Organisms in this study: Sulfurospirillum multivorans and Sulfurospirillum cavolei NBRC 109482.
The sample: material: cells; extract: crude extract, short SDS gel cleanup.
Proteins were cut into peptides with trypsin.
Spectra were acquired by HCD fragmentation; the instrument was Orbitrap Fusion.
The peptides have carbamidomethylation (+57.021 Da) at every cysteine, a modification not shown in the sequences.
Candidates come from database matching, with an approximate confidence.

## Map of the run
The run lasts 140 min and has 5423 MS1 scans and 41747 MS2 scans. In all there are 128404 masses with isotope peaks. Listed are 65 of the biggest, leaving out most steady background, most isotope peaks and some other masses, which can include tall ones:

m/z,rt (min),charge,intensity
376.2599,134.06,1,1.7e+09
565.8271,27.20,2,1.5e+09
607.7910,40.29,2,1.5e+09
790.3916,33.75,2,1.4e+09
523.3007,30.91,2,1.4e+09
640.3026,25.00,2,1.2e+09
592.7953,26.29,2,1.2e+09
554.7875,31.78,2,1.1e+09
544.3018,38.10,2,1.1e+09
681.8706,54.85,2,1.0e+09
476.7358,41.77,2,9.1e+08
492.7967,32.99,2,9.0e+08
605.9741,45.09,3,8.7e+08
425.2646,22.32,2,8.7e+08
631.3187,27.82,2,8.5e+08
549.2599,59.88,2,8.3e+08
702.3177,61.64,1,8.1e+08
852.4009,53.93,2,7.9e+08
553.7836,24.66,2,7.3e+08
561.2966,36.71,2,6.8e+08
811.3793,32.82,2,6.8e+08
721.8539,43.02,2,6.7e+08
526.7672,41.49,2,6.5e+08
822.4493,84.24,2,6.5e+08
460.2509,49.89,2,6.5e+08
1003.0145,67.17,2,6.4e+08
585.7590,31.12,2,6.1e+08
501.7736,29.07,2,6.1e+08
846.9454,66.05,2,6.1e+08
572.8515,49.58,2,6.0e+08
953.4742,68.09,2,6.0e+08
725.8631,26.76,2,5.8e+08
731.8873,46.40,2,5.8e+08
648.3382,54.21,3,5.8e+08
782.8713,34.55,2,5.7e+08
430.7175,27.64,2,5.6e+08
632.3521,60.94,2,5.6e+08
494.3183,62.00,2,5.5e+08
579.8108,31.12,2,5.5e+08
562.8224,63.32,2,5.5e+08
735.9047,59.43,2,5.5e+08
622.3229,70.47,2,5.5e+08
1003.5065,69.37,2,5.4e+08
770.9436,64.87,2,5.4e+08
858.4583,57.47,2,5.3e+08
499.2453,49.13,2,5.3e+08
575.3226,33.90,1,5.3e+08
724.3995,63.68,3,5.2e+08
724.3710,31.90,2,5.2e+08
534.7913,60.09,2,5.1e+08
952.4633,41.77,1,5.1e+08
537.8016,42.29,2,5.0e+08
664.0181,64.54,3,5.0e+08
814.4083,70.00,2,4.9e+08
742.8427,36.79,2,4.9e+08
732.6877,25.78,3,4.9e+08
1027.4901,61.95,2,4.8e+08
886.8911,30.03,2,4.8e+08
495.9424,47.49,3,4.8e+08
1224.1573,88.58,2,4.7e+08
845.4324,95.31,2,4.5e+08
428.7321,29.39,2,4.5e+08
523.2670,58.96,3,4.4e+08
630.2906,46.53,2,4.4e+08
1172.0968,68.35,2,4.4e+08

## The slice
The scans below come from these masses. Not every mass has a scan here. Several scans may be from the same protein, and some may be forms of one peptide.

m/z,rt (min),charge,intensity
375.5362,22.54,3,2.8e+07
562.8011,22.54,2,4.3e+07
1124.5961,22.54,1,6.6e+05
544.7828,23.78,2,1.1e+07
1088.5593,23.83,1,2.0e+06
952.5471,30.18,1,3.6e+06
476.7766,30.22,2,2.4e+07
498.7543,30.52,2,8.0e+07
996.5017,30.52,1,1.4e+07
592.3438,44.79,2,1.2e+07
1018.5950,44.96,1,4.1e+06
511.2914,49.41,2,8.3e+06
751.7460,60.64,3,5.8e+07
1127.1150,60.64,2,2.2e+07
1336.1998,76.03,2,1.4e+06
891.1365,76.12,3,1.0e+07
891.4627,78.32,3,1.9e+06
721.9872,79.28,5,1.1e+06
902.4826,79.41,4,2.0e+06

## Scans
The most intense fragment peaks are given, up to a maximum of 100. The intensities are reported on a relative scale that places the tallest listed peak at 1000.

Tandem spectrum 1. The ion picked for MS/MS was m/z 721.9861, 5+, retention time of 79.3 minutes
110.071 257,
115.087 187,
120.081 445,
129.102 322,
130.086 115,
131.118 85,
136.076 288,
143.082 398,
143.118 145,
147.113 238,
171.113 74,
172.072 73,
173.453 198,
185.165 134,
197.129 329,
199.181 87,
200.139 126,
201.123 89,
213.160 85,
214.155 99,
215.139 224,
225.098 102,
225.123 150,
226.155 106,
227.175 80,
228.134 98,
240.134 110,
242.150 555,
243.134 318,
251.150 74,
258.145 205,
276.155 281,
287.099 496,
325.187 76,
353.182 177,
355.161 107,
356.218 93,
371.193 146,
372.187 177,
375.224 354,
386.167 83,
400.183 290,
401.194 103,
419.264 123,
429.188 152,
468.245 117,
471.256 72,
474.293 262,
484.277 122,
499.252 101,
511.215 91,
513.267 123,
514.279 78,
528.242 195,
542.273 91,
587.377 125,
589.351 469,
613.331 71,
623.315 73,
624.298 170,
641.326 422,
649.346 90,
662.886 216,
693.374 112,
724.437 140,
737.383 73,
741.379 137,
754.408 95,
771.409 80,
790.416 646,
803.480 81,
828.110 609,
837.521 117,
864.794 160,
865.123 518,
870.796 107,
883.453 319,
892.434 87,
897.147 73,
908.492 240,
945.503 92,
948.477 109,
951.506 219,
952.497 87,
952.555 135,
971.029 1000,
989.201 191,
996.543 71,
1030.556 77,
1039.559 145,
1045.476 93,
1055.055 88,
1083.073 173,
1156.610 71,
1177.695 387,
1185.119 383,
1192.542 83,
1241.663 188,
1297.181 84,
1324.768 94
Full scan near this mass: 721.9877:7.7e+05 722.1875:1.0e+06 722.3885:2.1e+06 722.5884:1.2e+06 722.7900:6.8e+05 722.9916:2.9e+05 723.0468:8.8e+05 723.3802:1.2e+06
What it could be:
1. AAVN(+0.98)GNILELQLGFSHPINYEFPKDIHIVVEK (prob. 85%)
2. AAVNGN(+0.98)ILELQLGFSHPINYEFPKDIHIVVEK (prob. 5%)
Protein: Large ribosomal subunit protein uL6 (rplF, A0AA86E0H0)
Identified fragments (top candidate):
ion	m/z
y1	147.113
y2	276.155
y3	375.224
y4	474.293
y5	587.377
y6	724.437
y7	837.521
y7++	419.264
y8	952.555
y10	1177.695
y10++	589.351
y11	1324.768
y11++	662.886
y16++	971.029
y17++	1039.559
y17+++	693.374
y18++	1083.073
y19++	1156.610
y19+++	771.409
y20++	1185.119
y20+++	790.416
y21++	1241.663
y21+++	828.110
y22+++	870.796
y23+++	908.492
y24+++	951.506
y25+++	989.201
b2	143.082
b3	242.150
b6	528.242
b7	641.326
b8	754.408
b9	883.453
b10	996.543
y1-H2O	129.102
y1-NH3	130.086
y2-H2O	258.145
y17-H2O++	1030.556
y22-NH3++	1297.181
b6-NH3	511.215
b7-H2O	623.315
b7-NH3	624.298
b8-NH3	737.383
a2	115.087
a3	214.155
a7	613.331
internal-AV-CO	143.118
internal-AV	171.113
internal-GN	172.072
internal-IV-CO	185.165
internal-IL-CO	199.181
internal-NI-CO	200.139
internal-IV	213.160
internal-LE-CO	215.139
internal-SH	225.098
internal-LE-H2O	225.123
internal-PK	226.155
internal-IL	227.175
internal-NI	228.134
internal-LE	243.134
internal-IH	251.150
internal-N(+0.98)GN	287.099
internal-PIN	325.187
internal-ELQ-H2O	353.182
internal-ILE	356.218
internal-ELQ	371.193
internal-VN(+0.98)GN	386.167
internal-N(+0.98)GNI	400.183
internal-GFSH	429.188
internal-LELQ	484.277
immonium H	110.071
immonium F	120.081
immonium Y	136.076

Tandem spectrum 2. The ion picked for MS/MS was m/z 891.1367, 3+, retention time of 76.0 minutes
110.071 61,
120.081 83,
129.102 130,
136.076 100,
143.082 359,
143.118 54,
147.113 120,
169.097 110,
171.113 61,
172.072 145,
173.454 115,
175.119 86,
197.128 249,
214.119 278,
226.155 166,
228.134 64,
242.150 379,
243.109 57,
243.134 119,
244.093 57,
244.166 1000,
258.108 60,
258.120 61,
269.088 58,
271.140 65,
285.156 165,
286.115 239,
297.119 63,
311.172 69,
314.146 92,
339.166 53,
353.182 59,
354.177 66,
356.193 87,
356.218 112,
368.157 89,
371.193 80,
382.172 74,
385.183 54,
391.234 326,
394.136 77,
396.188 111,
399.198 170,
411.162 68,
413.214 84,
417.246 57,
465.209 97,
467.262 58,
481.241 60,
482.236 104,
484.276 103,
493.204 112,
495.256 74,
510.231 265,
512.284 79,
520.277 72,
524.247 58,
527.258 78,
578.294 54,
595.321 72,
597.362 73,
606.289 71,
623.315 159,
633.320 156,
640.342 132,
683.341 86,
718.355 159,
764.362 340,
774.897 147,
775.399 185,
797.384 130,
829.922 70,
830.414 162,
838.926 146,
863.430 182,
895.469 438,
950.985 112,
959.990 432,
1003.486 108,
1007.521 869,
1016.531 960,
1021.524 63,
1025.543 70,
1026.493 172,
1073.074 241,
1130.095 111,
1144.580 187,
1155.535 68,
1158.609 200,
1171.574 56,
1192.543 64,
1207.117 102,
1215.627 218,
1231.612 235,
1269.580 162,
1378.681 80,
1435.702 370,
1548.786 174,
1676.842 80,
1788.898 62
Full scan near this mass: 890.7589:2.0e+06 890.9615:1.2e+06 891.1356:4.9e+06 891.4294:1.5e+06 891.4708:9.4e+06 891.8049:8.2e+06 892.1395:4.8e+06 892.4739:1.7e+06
Relative to scan 1, the neutral mass is about 934.51 Da lighter. The peaks in common include scan 1's b2, b3 and y1.
What it could be:
1. AAVNGNILELQLGFSHPINYEFPK (prob. 99%)
Protein: Large ribosomal subunit protein uL6 (rplF, A0AA86E0H0)
Identified fragments:
ion	m/z
y1	147.113
y2	244.166
y3	391.234
y4	520.277
y5	683.341
y6	797.384
y6++	399.198
y8	1007.521
y9	1144.580
y10	1231.612
y11	1378.681
y12	1435.702
y12++	718.355
y13	1548.786
y13++	774.897
y14	1676.842
y14++	838.926
y15++	895.469
y16++	959.990
y17++	1016.531
y18++	1073.074
y19++	1130.095
y20++	1158.609
y21++	1215.627
b2	143.082
b3	242.150
b4	356.193
b5	413.214
b6	527.258
b7	640.342
y1-H2O	129.102
y2-H2O	226.155
y8-H2O++	495.256
y14-H2O++	829.922
y14-NH3++	830.414
y16-H2O++	950.985
y21-NH3++	1207.117
b4-NH3	339.166
b5-NH3	396.188
b6-NH3	510.231
b7-NH3	623.315
internal-AV-CO	143.118
internal-AV	171.113
internal-NG	172.072
internal-VN	214.119
internal-NI	228.134
internal-LE	243.134
internal-VNG	271.140
internal-AVN	285.156
internal-NGN	286.115
internal-ELQ-H2O	353.182
internal-ILE	356.218
internal-ELQ	371.193
internal-VNGN	385.183
internal-LELQ	484.276
immonium H	110.071
immonium F	120.081
immonium Y	136.076
y13++ M+1	775.399
Likely also present: VVQGGASFQEPAMVNEYVMSEIER (3+), giving y1 175.119, y3 417.246, b6 512.284, y5 633.320, y6 764.362, y7 863.430, b10 1003.486, y8 1026.493, y9 1155.535, b12 1171.574, y10 1269.580

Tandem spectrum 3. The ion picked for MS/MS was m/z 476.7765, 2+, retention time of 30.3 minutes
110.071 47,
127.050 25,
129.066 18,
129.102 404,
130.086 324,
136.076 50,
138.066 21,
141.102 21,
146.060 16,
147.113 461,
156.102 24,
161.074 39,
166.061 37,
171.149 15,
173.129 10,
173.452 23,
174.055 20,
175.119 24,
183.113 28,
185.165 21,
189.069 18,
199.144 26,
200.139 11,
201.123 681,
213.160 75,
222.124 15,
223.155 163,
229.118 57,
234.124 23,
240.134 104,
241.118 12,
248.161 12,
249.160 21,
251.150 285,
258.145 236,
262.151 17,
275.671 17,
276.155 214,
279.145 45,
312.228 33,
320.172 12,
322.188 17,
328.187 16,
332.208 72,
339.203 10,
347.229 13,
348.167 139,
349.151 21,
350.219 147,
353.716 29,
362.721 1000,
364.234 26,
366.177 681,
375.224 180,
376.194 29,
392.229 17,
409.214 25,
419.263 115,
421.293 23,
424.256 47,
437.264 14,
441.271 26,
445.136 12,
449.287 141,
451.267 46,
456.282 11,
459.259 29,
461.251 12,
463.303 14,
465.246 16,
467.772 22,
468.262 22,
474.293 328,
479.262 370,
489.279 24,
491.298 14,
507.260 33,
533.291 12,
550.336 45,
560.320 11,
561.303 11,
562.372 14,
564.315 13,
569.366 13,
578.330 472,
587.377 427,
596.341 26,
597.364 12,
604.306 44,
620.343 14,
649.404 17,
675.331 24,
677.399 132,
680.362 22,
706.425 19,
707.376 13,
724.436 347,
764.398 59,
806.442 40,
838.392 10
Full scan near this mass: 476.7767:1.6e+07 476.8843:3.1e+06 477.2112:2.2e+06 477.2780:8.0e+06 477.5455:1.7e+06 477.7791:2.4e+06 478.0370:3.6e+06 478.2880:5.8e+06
Relative to scan 1, this peptide measures about 2653.36 Da lighter. The peaks in common include that scan's y1, y2, y3, y4, y5, y6 and y7++.
What it could be:
1. DIHIVVEK (prob. 99%)
Protein: Large ribosomal subunit protein uL6 (rplF, A0AA86E0H0)
Identified fragments:
ion	m/z
y1	147.113
y2	276.155
y3	375.224
y4	474.293
y5	587.377
y6	724.436
y6++	362.721
y7++	419.263
b2	229.118
b3	366.177
b4	479.262
b4++	240.134
b5	578.330
b6	677.399
b6++	339.203
b7	806.442
y1-H2O	129.102
y1-NH3	130.086
y2-H2O	258.145
y4-H2O	456.282
y5-H2O	569.366
y6-H2O	706.425
y6-H2O++	353.716
b3-H2O	348.167
b4-H2O	461.251
b5-H2O	560.320
a2	201.123
a4	451.267
a5	550.336
a6	649.404
parent-H2O++	467.772
parent-NH3++	468.262
internal-VV-CO	171.149
internal-IV-CO	185.165
internal-VV	199.144
internal-IV	213.160
internal-IH-CO	223.155
internal-IH	251.150
internal-IVV	312.228
internal-VVE	328.187
internal-HIV	350.219
internal-IHI	364.234
internal-IVVE	441.271
internal-HIVV	449.287
internal-IHIV	463.303
immonium H	110.071
Likely also present: GMGSIGAMTK (2+), giving b2 189.069, y2 248.161, y5 507.260, y6 620.343, y7 707.376, y8 764.398

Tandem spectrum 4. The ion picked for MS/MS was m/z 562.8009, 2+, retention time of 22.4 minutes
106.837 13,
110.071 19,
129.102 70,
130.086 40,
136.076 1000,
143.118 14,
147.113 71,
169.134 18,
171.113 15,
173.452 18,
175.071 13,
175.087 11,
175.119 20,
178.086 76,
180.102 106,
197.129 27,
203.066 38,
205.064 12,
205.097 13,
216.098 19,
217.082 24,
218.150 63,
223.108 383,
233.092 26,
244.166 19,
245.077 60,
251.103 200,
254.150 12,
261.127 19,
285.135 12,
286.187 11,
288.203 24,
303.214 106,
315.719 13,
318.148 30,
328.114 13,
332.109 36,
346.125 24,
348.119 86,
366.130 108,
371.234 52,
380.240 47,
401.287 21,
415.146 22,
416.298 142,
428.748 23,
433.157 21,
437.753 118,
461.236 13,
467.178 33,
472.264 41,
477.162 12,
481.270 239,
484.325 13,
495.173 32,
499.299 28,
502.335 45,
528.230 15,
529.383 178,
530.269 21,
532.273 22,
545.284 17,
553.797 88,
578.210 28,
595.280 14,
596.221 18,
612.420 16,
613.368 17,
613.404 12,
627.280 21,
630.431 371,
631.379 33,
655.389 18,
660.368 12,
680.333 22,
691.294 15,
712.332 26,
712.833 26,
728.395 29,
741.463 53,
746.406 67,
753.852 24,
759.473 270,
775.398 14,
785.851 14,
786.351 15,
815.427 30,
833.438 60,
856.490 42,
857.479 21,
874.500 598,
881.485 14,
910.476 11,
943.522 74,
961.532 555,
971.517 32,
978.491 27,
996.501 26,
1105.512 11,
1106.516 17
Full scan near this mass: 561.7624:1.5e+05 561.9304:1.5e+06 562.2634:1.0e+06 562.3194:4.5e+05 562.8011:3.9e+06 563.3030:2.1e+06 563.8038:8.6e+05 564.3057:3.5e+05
What it could be:
1. YSDETIIRK (prob. 99%)
Protein: Large ribosomal subunit protein uL6 (rplF, A0AA86E0H0)
Identified fragments:
ion	m/z
y1	147.113
y2	303.214
y3	416.298
y4	529.383
y5	630.431
y5++	315.719
y6	759.473
y6++	380.240
y7	874.500
y7++	437.753
y8	961.532
y8++	481.270
b2	251.103
b3	366.130
b4	495.173
b5	596.221
b8	978.491
y1-H2O	129.102
y1-NH3	130.086
y2-NH3	286.187
y5-H2O	612.420
y5-NH3	613.404
y6-H2O	741.463
y6-H2O++	371.234
y7-H2O	856.490
y7-NH3	857.479
y7-H2O++	428.748
y8-H2O	943.522
y8-H2O++	472.264
b2-H2O	233.092
b3-H2O	348.119
b4-H2O	477.162
b5-H2O	578.210
b6-H2O	691.294
a2	223.108
a4	467.178
parent-H2O++	553.797
internal-SD-CO	175.071
internal-SD	203.066
internal-DE-CO	217.082
internal-DE	245.077
internal-DET-H2O	328.114
internal-SDE	332.109
internal-DET	346.125
internal-SDET	433.157
internal-TIIR	484.325
immonium Y	136.076
Likely also present: IM(+15.99)GLM(+15.99)SNEDKANEAK (3+), giving y2 218.150, b2 261.127, b3 318.148, y4 461.236, y5 532.273, y6 660.368, y7 775.398, y10 1105.512

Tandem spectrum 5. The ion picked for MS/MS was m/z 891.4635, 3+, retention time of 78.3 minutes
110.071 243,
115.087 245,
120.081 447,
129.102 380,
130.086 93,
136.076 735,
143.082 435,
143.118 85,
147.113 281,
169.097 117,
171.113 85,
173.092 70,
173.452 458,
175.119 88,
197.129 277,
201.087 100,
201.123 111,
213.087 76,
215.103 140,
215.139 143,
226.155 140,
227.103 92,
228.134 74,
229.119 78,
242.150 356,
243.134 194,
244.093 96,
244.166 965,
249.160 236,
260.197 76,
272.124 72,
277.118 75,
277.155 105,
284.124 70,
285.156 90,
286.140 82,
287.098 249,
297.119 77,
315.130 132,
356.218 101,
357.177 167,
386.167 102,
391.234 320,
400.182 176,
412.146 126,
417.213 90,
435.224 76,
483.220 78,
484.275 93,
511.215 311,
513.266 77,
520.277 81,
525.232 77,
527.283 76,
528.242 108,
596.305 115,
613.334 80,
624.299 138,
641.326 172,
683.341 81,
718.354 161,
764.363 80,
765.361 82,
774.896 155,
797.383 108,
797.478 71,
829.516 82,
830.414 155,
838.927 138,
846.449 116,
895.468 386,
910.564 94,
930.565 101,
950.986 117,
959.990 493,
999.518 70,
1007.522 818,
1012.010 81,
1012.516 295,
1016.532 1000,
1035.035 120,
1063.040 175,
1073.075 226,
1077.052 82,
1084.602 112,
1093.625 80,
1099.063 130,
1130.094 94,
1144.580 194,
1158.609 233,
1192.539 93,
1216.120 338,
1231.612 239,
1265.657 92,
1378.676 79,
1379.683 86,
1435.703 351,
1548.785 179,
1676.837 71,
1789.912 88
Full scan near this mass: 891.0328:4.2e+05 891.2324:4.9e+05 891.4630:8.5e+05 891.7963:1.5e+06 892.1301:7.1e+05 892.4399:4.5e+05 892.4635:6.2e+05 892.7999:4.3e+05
Relative to scan 2, this peptide measures about 0.98 Da heavier. The peaks in common include that scan's y14, y14++, y15++, y16++, y17++, y18++, y19++ and y20++. Moved by the same mass, divided by the ion's charge: scan 2's b4 to 357.177, b6 to 528.242, b7 to 641.326, y21++ to 1216.120.
What it could be:
1. AAVN(+0.98)GNILELQLGFSHPINYEFPK (prob. 99%)
Protein: Large ribosomal subunit protein uL6 (rplF, A0AA86E0H0)
Identified fragments:
ion	m/z
y1	147.113
y2	244.166
y3	391.234
y4	520.277
y5	683.341
y6	797.383
y8	1007.522
y9	1144.580
y10	1231.612
y11	1378.676
y12	1435.703
y12++	718.354
y13	1548.785
y13++	774.896
y14	1676.837
y14++	838.927
y15++	895.468
y16++	959.990
y17++	1016.532
y18++	1073.075
y19++	1130.094
y20++	1158.609
y21++	1216.120
y22++	1265.657
b2	143.082
b3	242.150
b4	357.177
b6	528.242
b7	641.326
b20++	1077.052
y1-H2O	129.102
y1-NH3	130.086
y2-H2O	226.155
y14-NH3++	830.414
y16-H2O++	950.986
b6-NH3	511.215
b7-NH3	624.299
a2	115.087
a7	613.334
internal-AV-CO	143.118
internal-AV	171.113
internal-VN(+0.98)	215.103
internal-LE-CO	215.139
internal-NI	228.134
internal-LE	243.134
internal-VN(+0.98)G	272.124
internal-EF	277.118
internal-GNI	285.156
internal-AVN(+0.98)	286.140
internal-N(+0.98)GN	287.098
internal-ILE	356.218
internal-VN(+0.98)GN	386.167
internal-N(+0.98)GNI	400.182
internal-LELQ	484.275
internal-PINYEF	764.363
immonium H	110.071
immonium F	120.081
immonium Y	136.076
y11 M+1	1379.683

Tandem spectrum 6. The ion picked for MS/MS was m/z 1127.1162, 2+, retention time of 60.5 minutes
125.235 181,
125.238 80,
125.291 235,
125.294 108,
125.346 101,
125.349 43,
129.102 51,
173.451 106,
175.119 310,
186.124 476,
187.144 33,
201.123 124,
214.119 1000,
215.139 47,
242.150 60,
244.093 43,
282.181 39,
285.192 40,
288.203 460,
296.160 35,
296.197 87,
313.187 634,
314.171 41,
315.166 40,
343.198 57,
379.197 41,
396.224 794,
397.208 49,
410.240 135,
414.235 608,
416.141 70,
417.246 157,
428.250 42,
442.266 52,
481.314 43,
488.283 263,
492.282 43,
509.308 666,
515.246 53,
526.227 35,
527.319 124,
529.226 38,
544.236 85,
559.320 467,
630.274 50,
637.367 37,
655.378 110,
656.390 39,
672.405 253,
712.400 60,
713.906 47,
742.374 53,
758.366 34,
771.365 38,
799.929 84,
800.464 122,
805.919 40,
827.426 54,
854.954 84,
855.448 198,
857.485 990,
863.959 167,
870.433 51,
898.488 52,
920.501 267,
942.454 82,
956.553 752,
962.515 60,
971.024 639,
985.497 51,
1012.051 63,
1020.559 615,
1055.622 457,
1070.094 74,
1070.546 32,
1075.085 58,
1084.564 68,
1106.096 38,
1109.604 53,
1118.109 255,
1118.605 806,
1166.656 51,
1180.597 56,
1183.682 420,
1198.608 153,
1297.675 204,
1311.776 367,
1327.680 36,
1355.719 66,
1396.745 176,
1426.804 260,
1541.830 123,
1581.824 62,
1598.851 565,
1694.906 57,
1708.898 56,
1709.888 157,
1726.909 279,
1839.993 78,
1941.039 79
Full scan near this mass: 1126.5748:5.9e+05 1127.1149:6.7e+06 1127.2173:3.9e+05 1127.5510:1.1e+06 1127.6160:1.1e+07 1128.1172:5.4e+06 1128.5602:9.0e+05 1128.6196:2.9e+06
What it could be:
1. NVVTIQGDDKQVVGQIAAEIR (prob. 99%)
Protein: Large ribosomal subunit protein uL6 (rplF, A0AA86E0H0)
Identified fragments:
ion	m/z
y1	175.119
y2	288.203
y3	417.246
y4	488.283
y5	559.320
y6	672.405
y7	800.464
y8	857.485
y9	956.553
y10	1055.622
y11	1183.682
y12	1311.776
y12++	656.390
y13	1426.804
y13++	713.906
y14	1541.830
y15	1598.851
y15++	799.929
y16	1726.909
y16++	863.959
y17	1839.993
y17++	920.501
y18	1941.039
y18++	971.024
y19++	1020.559
y20++	1070.094
b2	214.119
b3	313.187
b4	414.235
b5	527.319
b6	655.378
b7	712.400
b8	827.426
b9	942.454
b10	1070.546
b11	1198.608
b12	1297.675
b13	1396.745
b15	1581.824
b16	1694.906
y11-NH3	1166.656
y16-H2O	1708.898
y16-NH3	1709.888
y16-H2O++	854.954
y16-NH3++	855.448
y18-NH3++	962.515
y19-NH3++	1012.051
b3-NH3	296.160
b4-H2O	396.224
b4-NH3	397.208
b5-H2O	509.308
b6-H2O	637.367
b11-H2O	1180.597
a2	186.124
a3	285.192
parent-H2O++	1118.109
parent-NH3++	1118.605
internal-TI-CO	187.144
internal-VT	201.123
internal-TI	215.139
internal-IQ	242.150
internal-AEI	314.171
internal-TIQ	343.198
internal-QGDD	416.141
internal-VTIQ	442.266

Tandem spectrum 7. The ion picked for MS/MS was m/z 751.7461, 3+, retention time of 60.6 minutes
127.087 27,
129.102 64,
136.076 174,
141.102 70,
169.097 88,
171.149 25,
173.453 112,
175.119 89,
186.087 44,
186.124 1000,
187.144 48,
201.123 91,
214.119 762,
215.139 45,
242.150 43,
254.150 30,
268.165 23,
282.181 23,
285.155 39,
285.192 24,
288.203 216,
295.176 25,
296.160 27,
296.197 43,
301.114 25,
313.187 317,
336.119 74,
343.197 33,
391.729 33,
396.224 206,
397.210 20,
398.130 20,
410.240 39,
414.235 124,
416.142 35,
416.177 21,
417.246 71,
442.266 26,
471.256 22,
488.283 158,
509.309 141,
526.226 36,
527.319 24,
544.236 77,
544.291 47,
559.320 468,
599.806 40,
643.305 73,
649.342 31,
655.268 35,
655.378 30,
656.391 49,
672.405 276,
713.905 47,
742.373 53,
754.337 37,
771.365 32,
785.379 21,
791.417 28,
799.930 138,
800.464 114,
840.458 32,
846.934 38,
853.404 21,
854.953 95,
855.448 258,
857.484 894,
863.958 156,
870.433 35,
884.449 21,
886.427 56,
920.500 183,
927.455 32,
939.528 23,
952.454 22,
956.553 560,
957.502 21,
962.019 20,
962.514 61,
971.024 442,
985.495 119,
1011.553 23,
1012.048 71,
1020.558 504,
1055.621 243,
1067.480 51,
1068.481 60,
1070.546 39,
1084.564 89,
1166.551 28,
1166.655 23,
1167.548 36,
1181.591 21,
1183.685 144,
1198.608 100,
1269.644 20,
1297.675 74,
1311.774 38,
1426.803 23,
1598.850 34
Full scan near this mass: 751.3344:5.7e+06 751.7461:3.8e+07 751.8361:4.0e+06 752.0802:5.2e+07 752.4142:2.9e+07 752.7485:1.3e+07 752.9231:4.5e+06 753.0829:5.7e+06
Same neutral mass as scan 6, at another charge and at about the same time. The peaks in common include scan 6's y13, y13++, y15, y15++, y16++, y17++, y18++ and y19++.
What it could be:
1. NVVTIQGDDKQVVGQIAAEIR (prob. 99%)
Protein: Large ribosomal subunit protein uL6 (rplF, A0AA86E0H0)
Identified fragments:
ion	m/z
y1	175.119
y2	288.203
y3	417.246
y4	488.283
y5	559.320
y6	672.405
y7	800.464
y8	857.484
y9	956.553
y10	1055.621
y11	1183.685
y12	1311.774
y12++	656.391
y13	1426.803
y13++	713.905
y15	1598.850
y15++	799.930
y16++	863.958
y17++	920.500
y18++	971.024
y19++	1020.558
b2	214.119
b3	313.187
b4	414.235
b5	527.319
b6	655.378
b10	1070.546
b11	1198.608
b11++	599.806
b12	1297.675
b12++	649.342
b15++	791.417
y4-NH3	471.256
y7-H2O++	391.729
y8-NH3	840.458
y9-NH3	939.528
y11-NH3	1166.655
y16-H2O++	854.953
y16-NH3++	855.448
y18-H2O++	962.019
y18-NH3++	962.514
y19-H2O++	1011.553
y19-NH3++	1012.048
b3-H2O	295.176
b3-NH3	296.160
b4-H2O	396.224
b4-NH3	397.210
b5-H2O	509.309
b11-NH3	1181.591
a2	186.124
a3	285.192
internal-QG	186.087
internal-TI-CO	187.144
internal-VT	201.123
internal-TI	215.139
internal-IQ	242.150
internal-VGQ	285.155
internal-QGD	301.114
internal-TIQ	343.197
internal-QGDD	416.142
internal-GDDK	416.177
internal-VTIQ	442.266

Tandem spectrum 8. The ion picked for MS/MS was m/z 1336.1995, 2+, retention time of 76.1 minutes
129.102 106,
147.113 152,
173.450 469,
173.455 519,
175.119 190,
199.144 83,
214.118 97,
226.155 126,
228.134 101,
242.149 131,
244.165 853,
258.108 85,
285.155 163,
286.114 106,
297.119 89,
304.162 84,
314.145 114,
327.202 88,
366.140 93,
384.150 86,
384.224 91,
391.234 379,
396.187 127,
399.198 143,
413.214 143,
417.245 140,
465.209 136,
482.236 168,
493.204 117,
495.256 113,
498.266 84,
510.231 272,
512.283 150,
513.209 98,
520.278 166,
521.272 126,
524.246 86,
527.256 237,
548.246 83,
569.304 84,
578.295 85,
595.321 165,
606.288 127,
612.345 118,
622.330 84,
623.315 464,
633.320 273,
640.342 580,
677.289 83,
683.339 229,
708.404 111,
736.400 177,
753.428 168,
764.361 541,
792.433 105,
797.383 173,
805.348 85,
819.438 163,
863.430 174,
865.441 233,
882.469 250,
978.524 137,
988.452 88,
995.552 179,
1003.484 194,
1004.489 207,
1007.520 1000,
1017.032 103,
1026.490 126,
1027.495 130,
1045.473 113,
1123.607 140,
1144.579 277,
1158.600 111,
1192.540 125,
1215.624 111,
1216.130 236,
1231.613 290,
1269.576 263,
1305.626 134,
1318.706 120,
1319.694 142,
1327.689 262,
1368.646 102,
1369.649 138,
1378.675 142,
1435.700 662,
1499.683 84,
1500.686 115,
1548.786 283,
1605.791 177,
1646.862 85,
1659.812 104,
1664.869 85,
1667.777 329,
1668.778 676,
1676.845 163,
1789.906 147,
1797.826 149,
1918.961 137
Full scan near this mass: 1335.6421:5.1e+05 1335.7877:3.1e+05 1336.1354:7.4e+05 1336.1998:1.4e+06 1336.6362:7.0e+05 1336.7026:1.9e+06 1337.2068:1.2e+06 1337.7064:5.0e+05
Same neutral mass as scan 2, at another charge and at about the same time. Recurring here: scan 2's y9, y10, y11, y12, y13, y14, y20++ and y21++.
What it could be:
1. AAVNGNILELQLGFSHPINYEFPK (prob. 99%)
Protein: Large ribosomal subunit protein uL6 (rplF, A0AA86E0H0)
Identified fragments:
ion	m/z
y1	147.113
y2	244.165
y3	391.234
y4	520.278
y5	683.339
y6	797.383
y8	1007.520
y9	1144.579
y10	1231.613
y11	1378.675
y12	1435.700
y13	1548.786
y14	1676.845
y16	1918.961
y20++	1158.600
y21++	1215.624
b3	242.149
b5	413.214
b6	527.256
b7	640.342
b8	753.428
b9	882.469
b10	995.552
b11	1123.607
b16	1664.869
y1-H2O	129.102
y2-H2O	226.155
y14-NH3	1659.812
b5-NH3	396.187
b6-NH3	510.231
b7-H2O	622.330
b7-NH3	623.315
b8-NH3	736.400
b9-NH3	865.441
b10-NH3	978.524
b16-H2O	1646.862
a7	612.345
parent-NH3++	1327.689
internal-VN	214.118
internal-NI	228.134
internal-AVN	285.155
internal-NGN	286.114
internal-NGNI	399.198
y21++ M+1	1216.130
Likely also present: VVQGGASFQEPAMVNEYVMSEIER (2+), giving y1 175.119, b2 199.144, y2 304.162, b3 327.202, b4 384.224, y3 417.245, b6 512.283, y5 633.320, y6 764.361, y7 863.430, b10 1003.484, y8 1026.490, y10 1269.576, y11 1368.646, y12 1499.683, y14 1667.777

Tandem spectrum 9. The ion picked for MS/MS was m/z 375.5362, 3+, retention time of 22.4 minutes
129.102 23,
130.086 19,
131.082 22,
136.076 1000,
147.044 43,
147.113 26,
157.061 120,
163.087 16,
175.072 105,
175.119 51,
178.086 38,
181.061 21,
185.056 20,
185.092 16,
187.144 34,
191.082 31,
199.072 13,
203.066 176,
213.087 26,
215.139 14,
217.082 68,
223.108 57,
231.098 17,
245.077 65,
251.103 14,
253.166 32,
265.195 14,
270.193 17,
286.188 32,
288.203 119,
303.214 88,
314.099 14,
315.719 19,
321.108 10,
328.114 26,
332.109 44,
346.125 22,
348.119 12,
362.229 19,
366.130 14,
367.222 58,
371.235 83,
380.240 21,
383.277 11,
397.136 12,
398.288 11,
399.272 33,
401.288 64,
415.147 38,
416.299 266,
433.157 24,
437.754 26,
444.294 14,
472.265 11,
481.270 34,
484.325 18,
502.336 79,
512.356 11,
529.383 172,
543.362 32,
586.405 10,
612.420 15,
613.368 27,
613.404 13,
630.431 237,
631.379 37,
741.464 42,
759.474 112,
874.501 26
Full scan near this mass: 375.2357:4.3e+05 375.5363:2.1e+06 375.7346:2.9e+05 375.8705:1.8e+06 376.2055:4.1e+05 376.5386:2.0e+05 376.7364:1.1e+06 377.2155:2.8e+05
The same neutral mass as scan 4, in a different charge state and at about the same time. Shared peaks include that scan's y4, y5, y5++, y6, y6++, y7, y7++ and y8++.
What it could be:
1. YSDETIIRK (prob. 99%)
Protein: Large ribosomal subunit protein uL6 (rplF, A0AA86E0H0)
Identified fragments:
ion	m/z
y1	147.113
y2	303.214
y3	416.299
y4	529.383
y4++	265.195
y5	630.431
y5++	315.719
y6	759.474
y6++	380.240
y7	874.501
y7++	437.754
y8++	481.270
b2	251.103
b3	366.130
y1-H2O	129.102
y1-NH3	130.086
y2-NH3	286.188
y3-H2O	398.288
y3-NH3	399.272
y4-NH3	512.356
y5-H2O	612.420
y5-NH3	613.404
y6-H2O	741.464
y6-H2O++	371.235
y8-H2O++	472.265
b3-H2O	348.119
a2	223.108
internal-SD-CO	175.072
internal-SD-H2O	185.056
internal-TI-CO	187.144
internal-SD	203.066
internal-ET-H2O	213.087
internal-TI	215.139
internal-DE-CO	217.082
internal-ET	231.098
internal-DE	245.077
internal-IR	270.193
internal-SDE-H2O	314.099
internal-DET-H2O	328.114
internal-SDE	332.109
internal-DET	346.125
internal-IIR	383.277
internal-SDET	433.157
internal-TIIR	484.325
immonium Y	136.076

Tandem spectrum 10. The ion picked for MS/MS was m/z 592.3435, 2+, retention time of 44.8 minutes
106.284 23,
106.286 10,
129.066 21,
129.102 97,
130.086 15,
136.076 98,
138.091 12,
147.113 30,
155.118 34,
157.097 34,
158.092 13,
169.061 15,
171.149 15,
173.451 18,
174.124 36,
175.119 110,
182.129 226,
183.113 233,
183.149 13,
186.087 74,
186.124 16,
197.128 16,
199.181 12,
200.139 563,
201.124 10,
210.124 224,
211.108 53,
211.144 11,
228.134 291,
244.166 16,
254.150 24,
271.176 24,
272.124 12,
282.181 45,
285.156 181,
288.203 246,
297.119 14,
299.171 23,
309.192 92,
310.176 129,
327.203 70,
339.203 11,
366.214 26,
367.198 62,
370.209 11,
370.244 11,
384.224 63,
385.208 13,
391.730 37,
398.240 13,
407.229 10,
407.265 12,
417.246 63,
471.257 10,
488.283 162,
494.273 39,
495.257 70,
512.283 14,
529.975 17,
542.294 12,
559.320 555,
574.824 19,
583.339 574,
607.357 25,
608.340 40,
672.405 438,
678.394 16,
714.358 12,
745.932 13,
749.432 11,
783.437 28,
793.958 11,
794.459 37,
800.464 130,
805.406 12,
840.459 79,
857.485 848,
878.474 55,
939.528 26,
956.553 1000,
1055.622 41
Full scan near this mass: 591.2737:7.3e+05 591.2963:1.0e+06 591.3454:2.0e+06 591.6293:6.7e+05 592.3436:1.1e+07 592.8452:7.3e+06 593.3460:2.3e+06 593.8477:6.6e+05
Relative to scan 7, this peptide measures about 1069.54 Da lighter. Recurring here: that scan's y3, y4, y5, y6, y7, y8, y9 and y10. Shifted by that mass: that scan's b12 to 228.134 (b2 here).
What it could be:
1. QVVGQIAAEIR (prob. 99%)
Protein: Large ribosomal subunit protein uL6 (rplF, A0AA86E0H0)
Identified fragments:
ion	m/z
y1	175.119
y2	288.203
y3	417.246
y4	488.283
y5	559.320
y6	672.405
y7	800.464
y8	857.485
y9	956.553
y10	1055.622
b2	228.134
b3	327.203
b4	384.224
b5	512.283
y1-NH3	158.092
y2-NH3	271.176
y4-NH3	471.257
y5-NH3	542.294
y7-NH3	783.437
y7-H2O++	391.730
y8-NH3	840.459
y9-NH3	939.528
b2-H2O	210.124
b2-NH3	211.108
b3-H2O	309.192
b3-NH3	310.176
b4-H2O	366.214
b4-NH3	367.198
b5-H2O	494.273
b5-NH3	495.257
b6-H2O	607.357
b6-NH3	608.340
b7-H2O	678.394
b8-H2O	749.432
b9-H2O	878.474
a2	200.139
parent-H2O++	583.339
internal-VG-CO	129.102
internal-VG	157.097
internal-GQ	186.087
internal-AAE	272.124
internal-VGQ	285.156
internal-GQI	299.171
internal-GQIA	370.209
internal-IAAE	385.208
internal-VGQI	398.240

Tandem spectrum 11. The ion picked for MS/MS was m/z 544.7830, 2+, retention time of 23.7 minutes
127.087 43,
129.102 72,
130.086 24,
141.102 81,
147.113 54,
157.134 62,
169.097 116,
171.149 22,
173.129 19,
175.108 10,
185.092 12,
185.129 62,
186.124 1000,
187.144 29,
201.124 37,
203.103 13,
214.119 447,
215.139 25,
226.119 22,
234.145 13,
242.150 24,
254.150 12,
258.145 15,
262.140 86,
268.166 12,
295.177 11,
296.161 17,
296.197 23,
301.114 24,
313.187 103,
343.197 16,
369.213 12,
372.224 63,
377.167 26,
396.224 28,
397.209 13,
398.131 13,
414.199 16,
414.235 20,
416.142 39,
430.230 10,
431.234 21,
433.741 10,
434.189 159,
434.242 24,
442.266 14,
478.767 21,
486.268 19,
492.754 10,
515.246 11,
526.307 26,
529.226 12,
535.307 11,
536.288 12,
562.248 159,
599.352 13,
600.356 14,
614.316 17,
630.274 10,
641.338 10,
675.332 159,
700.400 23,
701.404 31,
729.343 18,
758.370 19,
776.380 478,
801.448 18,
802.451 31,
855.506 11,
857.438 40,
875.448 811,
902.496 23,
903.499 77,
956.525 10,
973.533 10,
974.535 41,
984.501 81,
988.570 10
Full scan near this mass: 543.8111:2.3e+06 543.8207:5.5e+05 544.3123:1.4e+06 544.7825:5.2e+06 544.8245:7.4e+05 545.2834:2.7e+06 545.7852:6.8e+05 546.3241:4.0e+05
Compared with scan 7, this peptide measures about 1164.67 Da lighter. Shared peaks include scan 7's b2, b3 and b4. Moved by the same mass: scan 7's y12 to 147.113 (y1 here), y13 to 262.140 (y2 here), y15 to 434.189 (y4 here).
What it could be:
1. NVVTIQGDDK (prob. 99%)
Protein: Large ribosomal subunit protein uL6 (rplF, A0AA86E0H0)
Identified fragments:
ion	m/z
y1	147.113
y2	262.140
y3	377.167
y4	434.189
y5	562.248
y6	675.332
y7	776.380
y8	875.448
b2	214.119
b3	313.187
b4	414.235
y1-H2O	129.102
y1-NH3	130.086
y7-H2O	758.370
y8-H2O	857.438
b3-H2O	295.177
b3-NH3	296.161
b4-H2O	396.224
b4-NH3	397.209
a2	186.124
internal-VT-CO	173.129
internal-TI-CO	187.144
internal-VT	201.124
internal-TI	215.139
internal-IQ	242.150
internal-QGD	301.114
internal-TIQ	343.197
internal-IQGD	414.199
internal-QGDD	416.142
internal-VTIQ	442.266

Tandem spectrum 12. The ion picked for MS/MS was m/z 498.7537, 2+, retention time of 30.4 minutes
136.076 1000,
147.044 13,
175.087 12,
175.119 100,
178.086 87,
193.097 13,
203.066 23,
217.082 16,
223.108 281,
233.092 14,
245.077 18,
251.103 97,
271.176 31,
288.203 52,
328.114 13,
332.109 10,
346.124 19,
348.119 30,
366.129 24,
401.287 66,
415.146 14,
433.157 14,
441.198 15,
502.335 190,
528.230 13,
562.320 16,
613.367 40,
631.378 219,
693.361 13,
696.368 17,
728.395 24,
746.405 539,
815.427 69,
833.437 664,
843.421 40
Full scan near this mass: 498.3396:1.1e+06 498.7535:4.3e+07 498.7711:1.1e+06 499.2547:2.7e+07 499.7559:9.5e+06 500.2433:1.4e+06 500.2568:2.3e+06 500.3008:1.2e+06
Compared with scan 9, this peptide measures about 128.09 Da lighter. The peaks in common include scan 9's b2 and b3. Moved by the same mass: scan 9's y2 to 175.119 (y1 here), y3 to 288.203 (y2 here), y4 to 401.287 (y3 here), y5 to 502.335 (y4 here), y6 to 631.378 (y5 here).
What it could be:
1. YSDETIIR (prob. 99%)
Protein: Large ribosomal subunit protein uL6 (rplF, A0AA86E0H0)
Identified fragments:
ion	m/z
y1	175.119
y2	288.203
y3	401.287
y4	502.335
y5	631.378
y6	746.405
y7	833.437
b2	251.103
b3	366.129
y2-NH3	271.176
y5-H2O	613.367
y6-H2O	728.395
y7-H2O	815.427
b2-H2O	233.092
b3-H2O	348.119
a2	223.108
internal-SD	203.066
internal-DE-CO	217.082
internal-DE	245.077
internal-DET-H2O	328.114
internal-SDE	332.109
internal-DET	346.124
internal-SDET	433.157
immonium Y	136.076

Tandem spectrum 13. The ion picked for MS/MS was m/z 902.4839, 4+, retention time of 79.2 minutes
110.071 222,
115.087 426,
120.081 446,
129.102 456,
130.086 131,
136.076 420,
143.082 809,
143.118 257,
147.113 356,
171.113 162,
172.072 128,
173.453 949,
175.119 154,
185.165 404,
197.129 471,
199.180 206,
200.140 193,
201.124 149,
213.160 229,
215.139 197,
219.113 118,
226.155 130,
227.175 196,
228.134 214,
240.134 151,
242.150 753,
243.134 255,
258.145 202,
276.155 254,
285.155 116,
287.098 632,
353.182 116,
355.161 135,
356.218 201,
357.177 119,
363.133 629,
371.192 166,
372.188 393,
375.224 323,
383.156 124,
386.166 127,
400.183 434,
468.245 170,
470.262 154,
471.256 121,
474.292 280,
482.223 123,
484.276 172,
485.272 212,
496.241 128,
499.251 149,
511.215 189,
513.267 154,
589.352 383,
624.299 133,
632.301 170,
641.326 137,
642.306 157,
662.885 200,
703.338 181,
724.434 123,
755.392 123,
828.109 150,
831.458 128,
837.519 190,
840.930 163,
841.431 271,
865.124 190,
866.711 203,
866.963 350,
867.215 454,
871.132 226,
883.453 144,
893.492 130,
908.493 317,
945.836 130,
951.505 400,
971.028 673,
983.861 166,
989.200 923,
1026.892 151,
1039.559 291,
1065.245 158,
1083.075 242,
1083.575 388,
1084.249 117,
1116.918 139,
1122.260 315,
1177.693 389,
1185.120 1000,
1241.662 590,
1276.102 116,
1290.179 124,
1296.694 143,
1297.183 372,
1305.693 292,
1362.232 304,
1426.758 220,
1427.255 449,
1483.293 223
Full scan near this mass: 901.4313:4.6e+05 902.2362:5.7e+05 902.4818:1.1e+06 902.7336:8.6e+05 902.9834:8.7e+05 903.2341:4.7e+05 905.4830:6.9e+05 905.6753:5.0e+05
What it could be:
1. AAVN(+0.98)GNILELQLGFSHPINYEFPKDIHIVVEK picked at isotope +1 (prob. 90%)
Protein: Large ribosomal subunit protein uL6 (rplF, A0AA86E0H0)
Identified fragments:
ion	m/z
y1	147.113
y2	276.155
y3	375.224
y4	474.292
y6	724.434
y7	837.519
y10	1177.693
y10++	589.352
y11++	662.885
y12+++	485.272
y16++	971.028
y17++	1039.559
y18++	1083.075
y20++	1185.120
y21++	1241.662
y21+++	828.109
y22++	1305.693
y23++	1362.232
y23+++	908.493
y24++	1426.758
y24+++	951.505
y25++	1483.293
y25+++	989.200
y26+++	1026.892
y29+++	1122.260
y30++++	866.711
b2	143.082
b3	242.150
b4	357.177
b7	641.326
b9	883.453
y1-H2O	129.102
y1-NH3	130.086
y2-H2O	258.145
y22-H2O++	1296.694
y22-NH3++	1297.183
b6-NH3	511.215
b7-NH3	624.299
a2	115.087
internal-AV-CO	143.118
internal-AV	171.113
internal-GN	172.072
internal-IV-CO	185.165
internal-IL-CO	199.180
internal-NI-CO	200.140
internal-IV	213.160
internal-LE-CO	215.139
internal-PK	226.155
internal-IL	227.175
internal-NI	228.134
internal-LE	243.134
internal-GNI	285.155
internal-N(+0.98)GN	287.098
internal-ELQ-H2O	353.182
internal-ILE	356.218
internal-ELQ	371.192
internal-VN(+0.98)GN	386.166
internal-N(+0.98)GNI	400.183
internal-NILE	470.262
internal-LELQ	484.276
immonium H	110.071
immonium F	120.081
immonium Y	136.076
y30++++ M+1	866.963
y30++++ M+2	867.215
y18++ M+1	1083.575
y24++ M+1	1427.255

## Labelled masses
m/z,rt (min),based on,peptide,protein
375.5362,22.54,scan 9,YSDETIIRK,rplF
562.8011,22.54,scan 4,YSDETIIRK,rplF
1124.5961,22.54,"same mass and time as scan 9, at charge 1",YSDETIIRK,rplF
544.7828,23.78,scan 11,NVVTIQGDDK,rplF
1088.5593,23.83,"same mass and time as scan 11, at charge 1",NVVTIQGDDK,rplF
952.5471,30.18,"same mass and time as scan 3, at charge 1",DIHIVVEK,rplF
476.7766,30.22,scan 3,DIHIVVEK,rplF
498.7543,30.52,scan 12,YSDETIIR,rplF
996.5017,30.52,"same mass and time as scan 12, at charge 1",YSDETIIR,rplF
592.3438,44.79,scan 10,QVVGQIAAEIR,rplF
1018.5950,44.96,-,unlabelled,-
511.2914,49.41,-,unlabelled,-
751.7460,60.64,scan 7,NVVTIQGDDKQVVGQIAAEIR,rplF
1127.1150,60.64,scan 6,NVVTIQGDDKQVVGQIAAEIR,rplF
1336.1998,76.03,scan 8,AAVNGNILELQLGFSHPINYEFPK,rplF
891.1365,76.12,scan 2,AAVNGNILELQLGFSHPINYEFPK,rplF
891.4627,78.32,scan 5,AAVN(+0.98)GNILELQLGFSHPINYEFPK,rplF
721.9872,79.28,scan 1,AAVN(+0.98)GNILELQLGFSHPINYEFPKDIHIVVEK (site uncertain),rplF
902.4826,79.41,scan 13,AAVN(+0.98)GNILELQLGFSHPINYEFPKDIHIVVEK picked at isotope +1,rplF

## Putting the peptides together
- Scans 1, 2, 3, 4, 5, 6, 7, 8, 9, 10, 11, 12 and 13: 8 peptides of Large ribosomal subunit protein uL6 (rplF, A0AA86E0H0). These scans cover residues 96-148 and 163-171 of its 178 residues.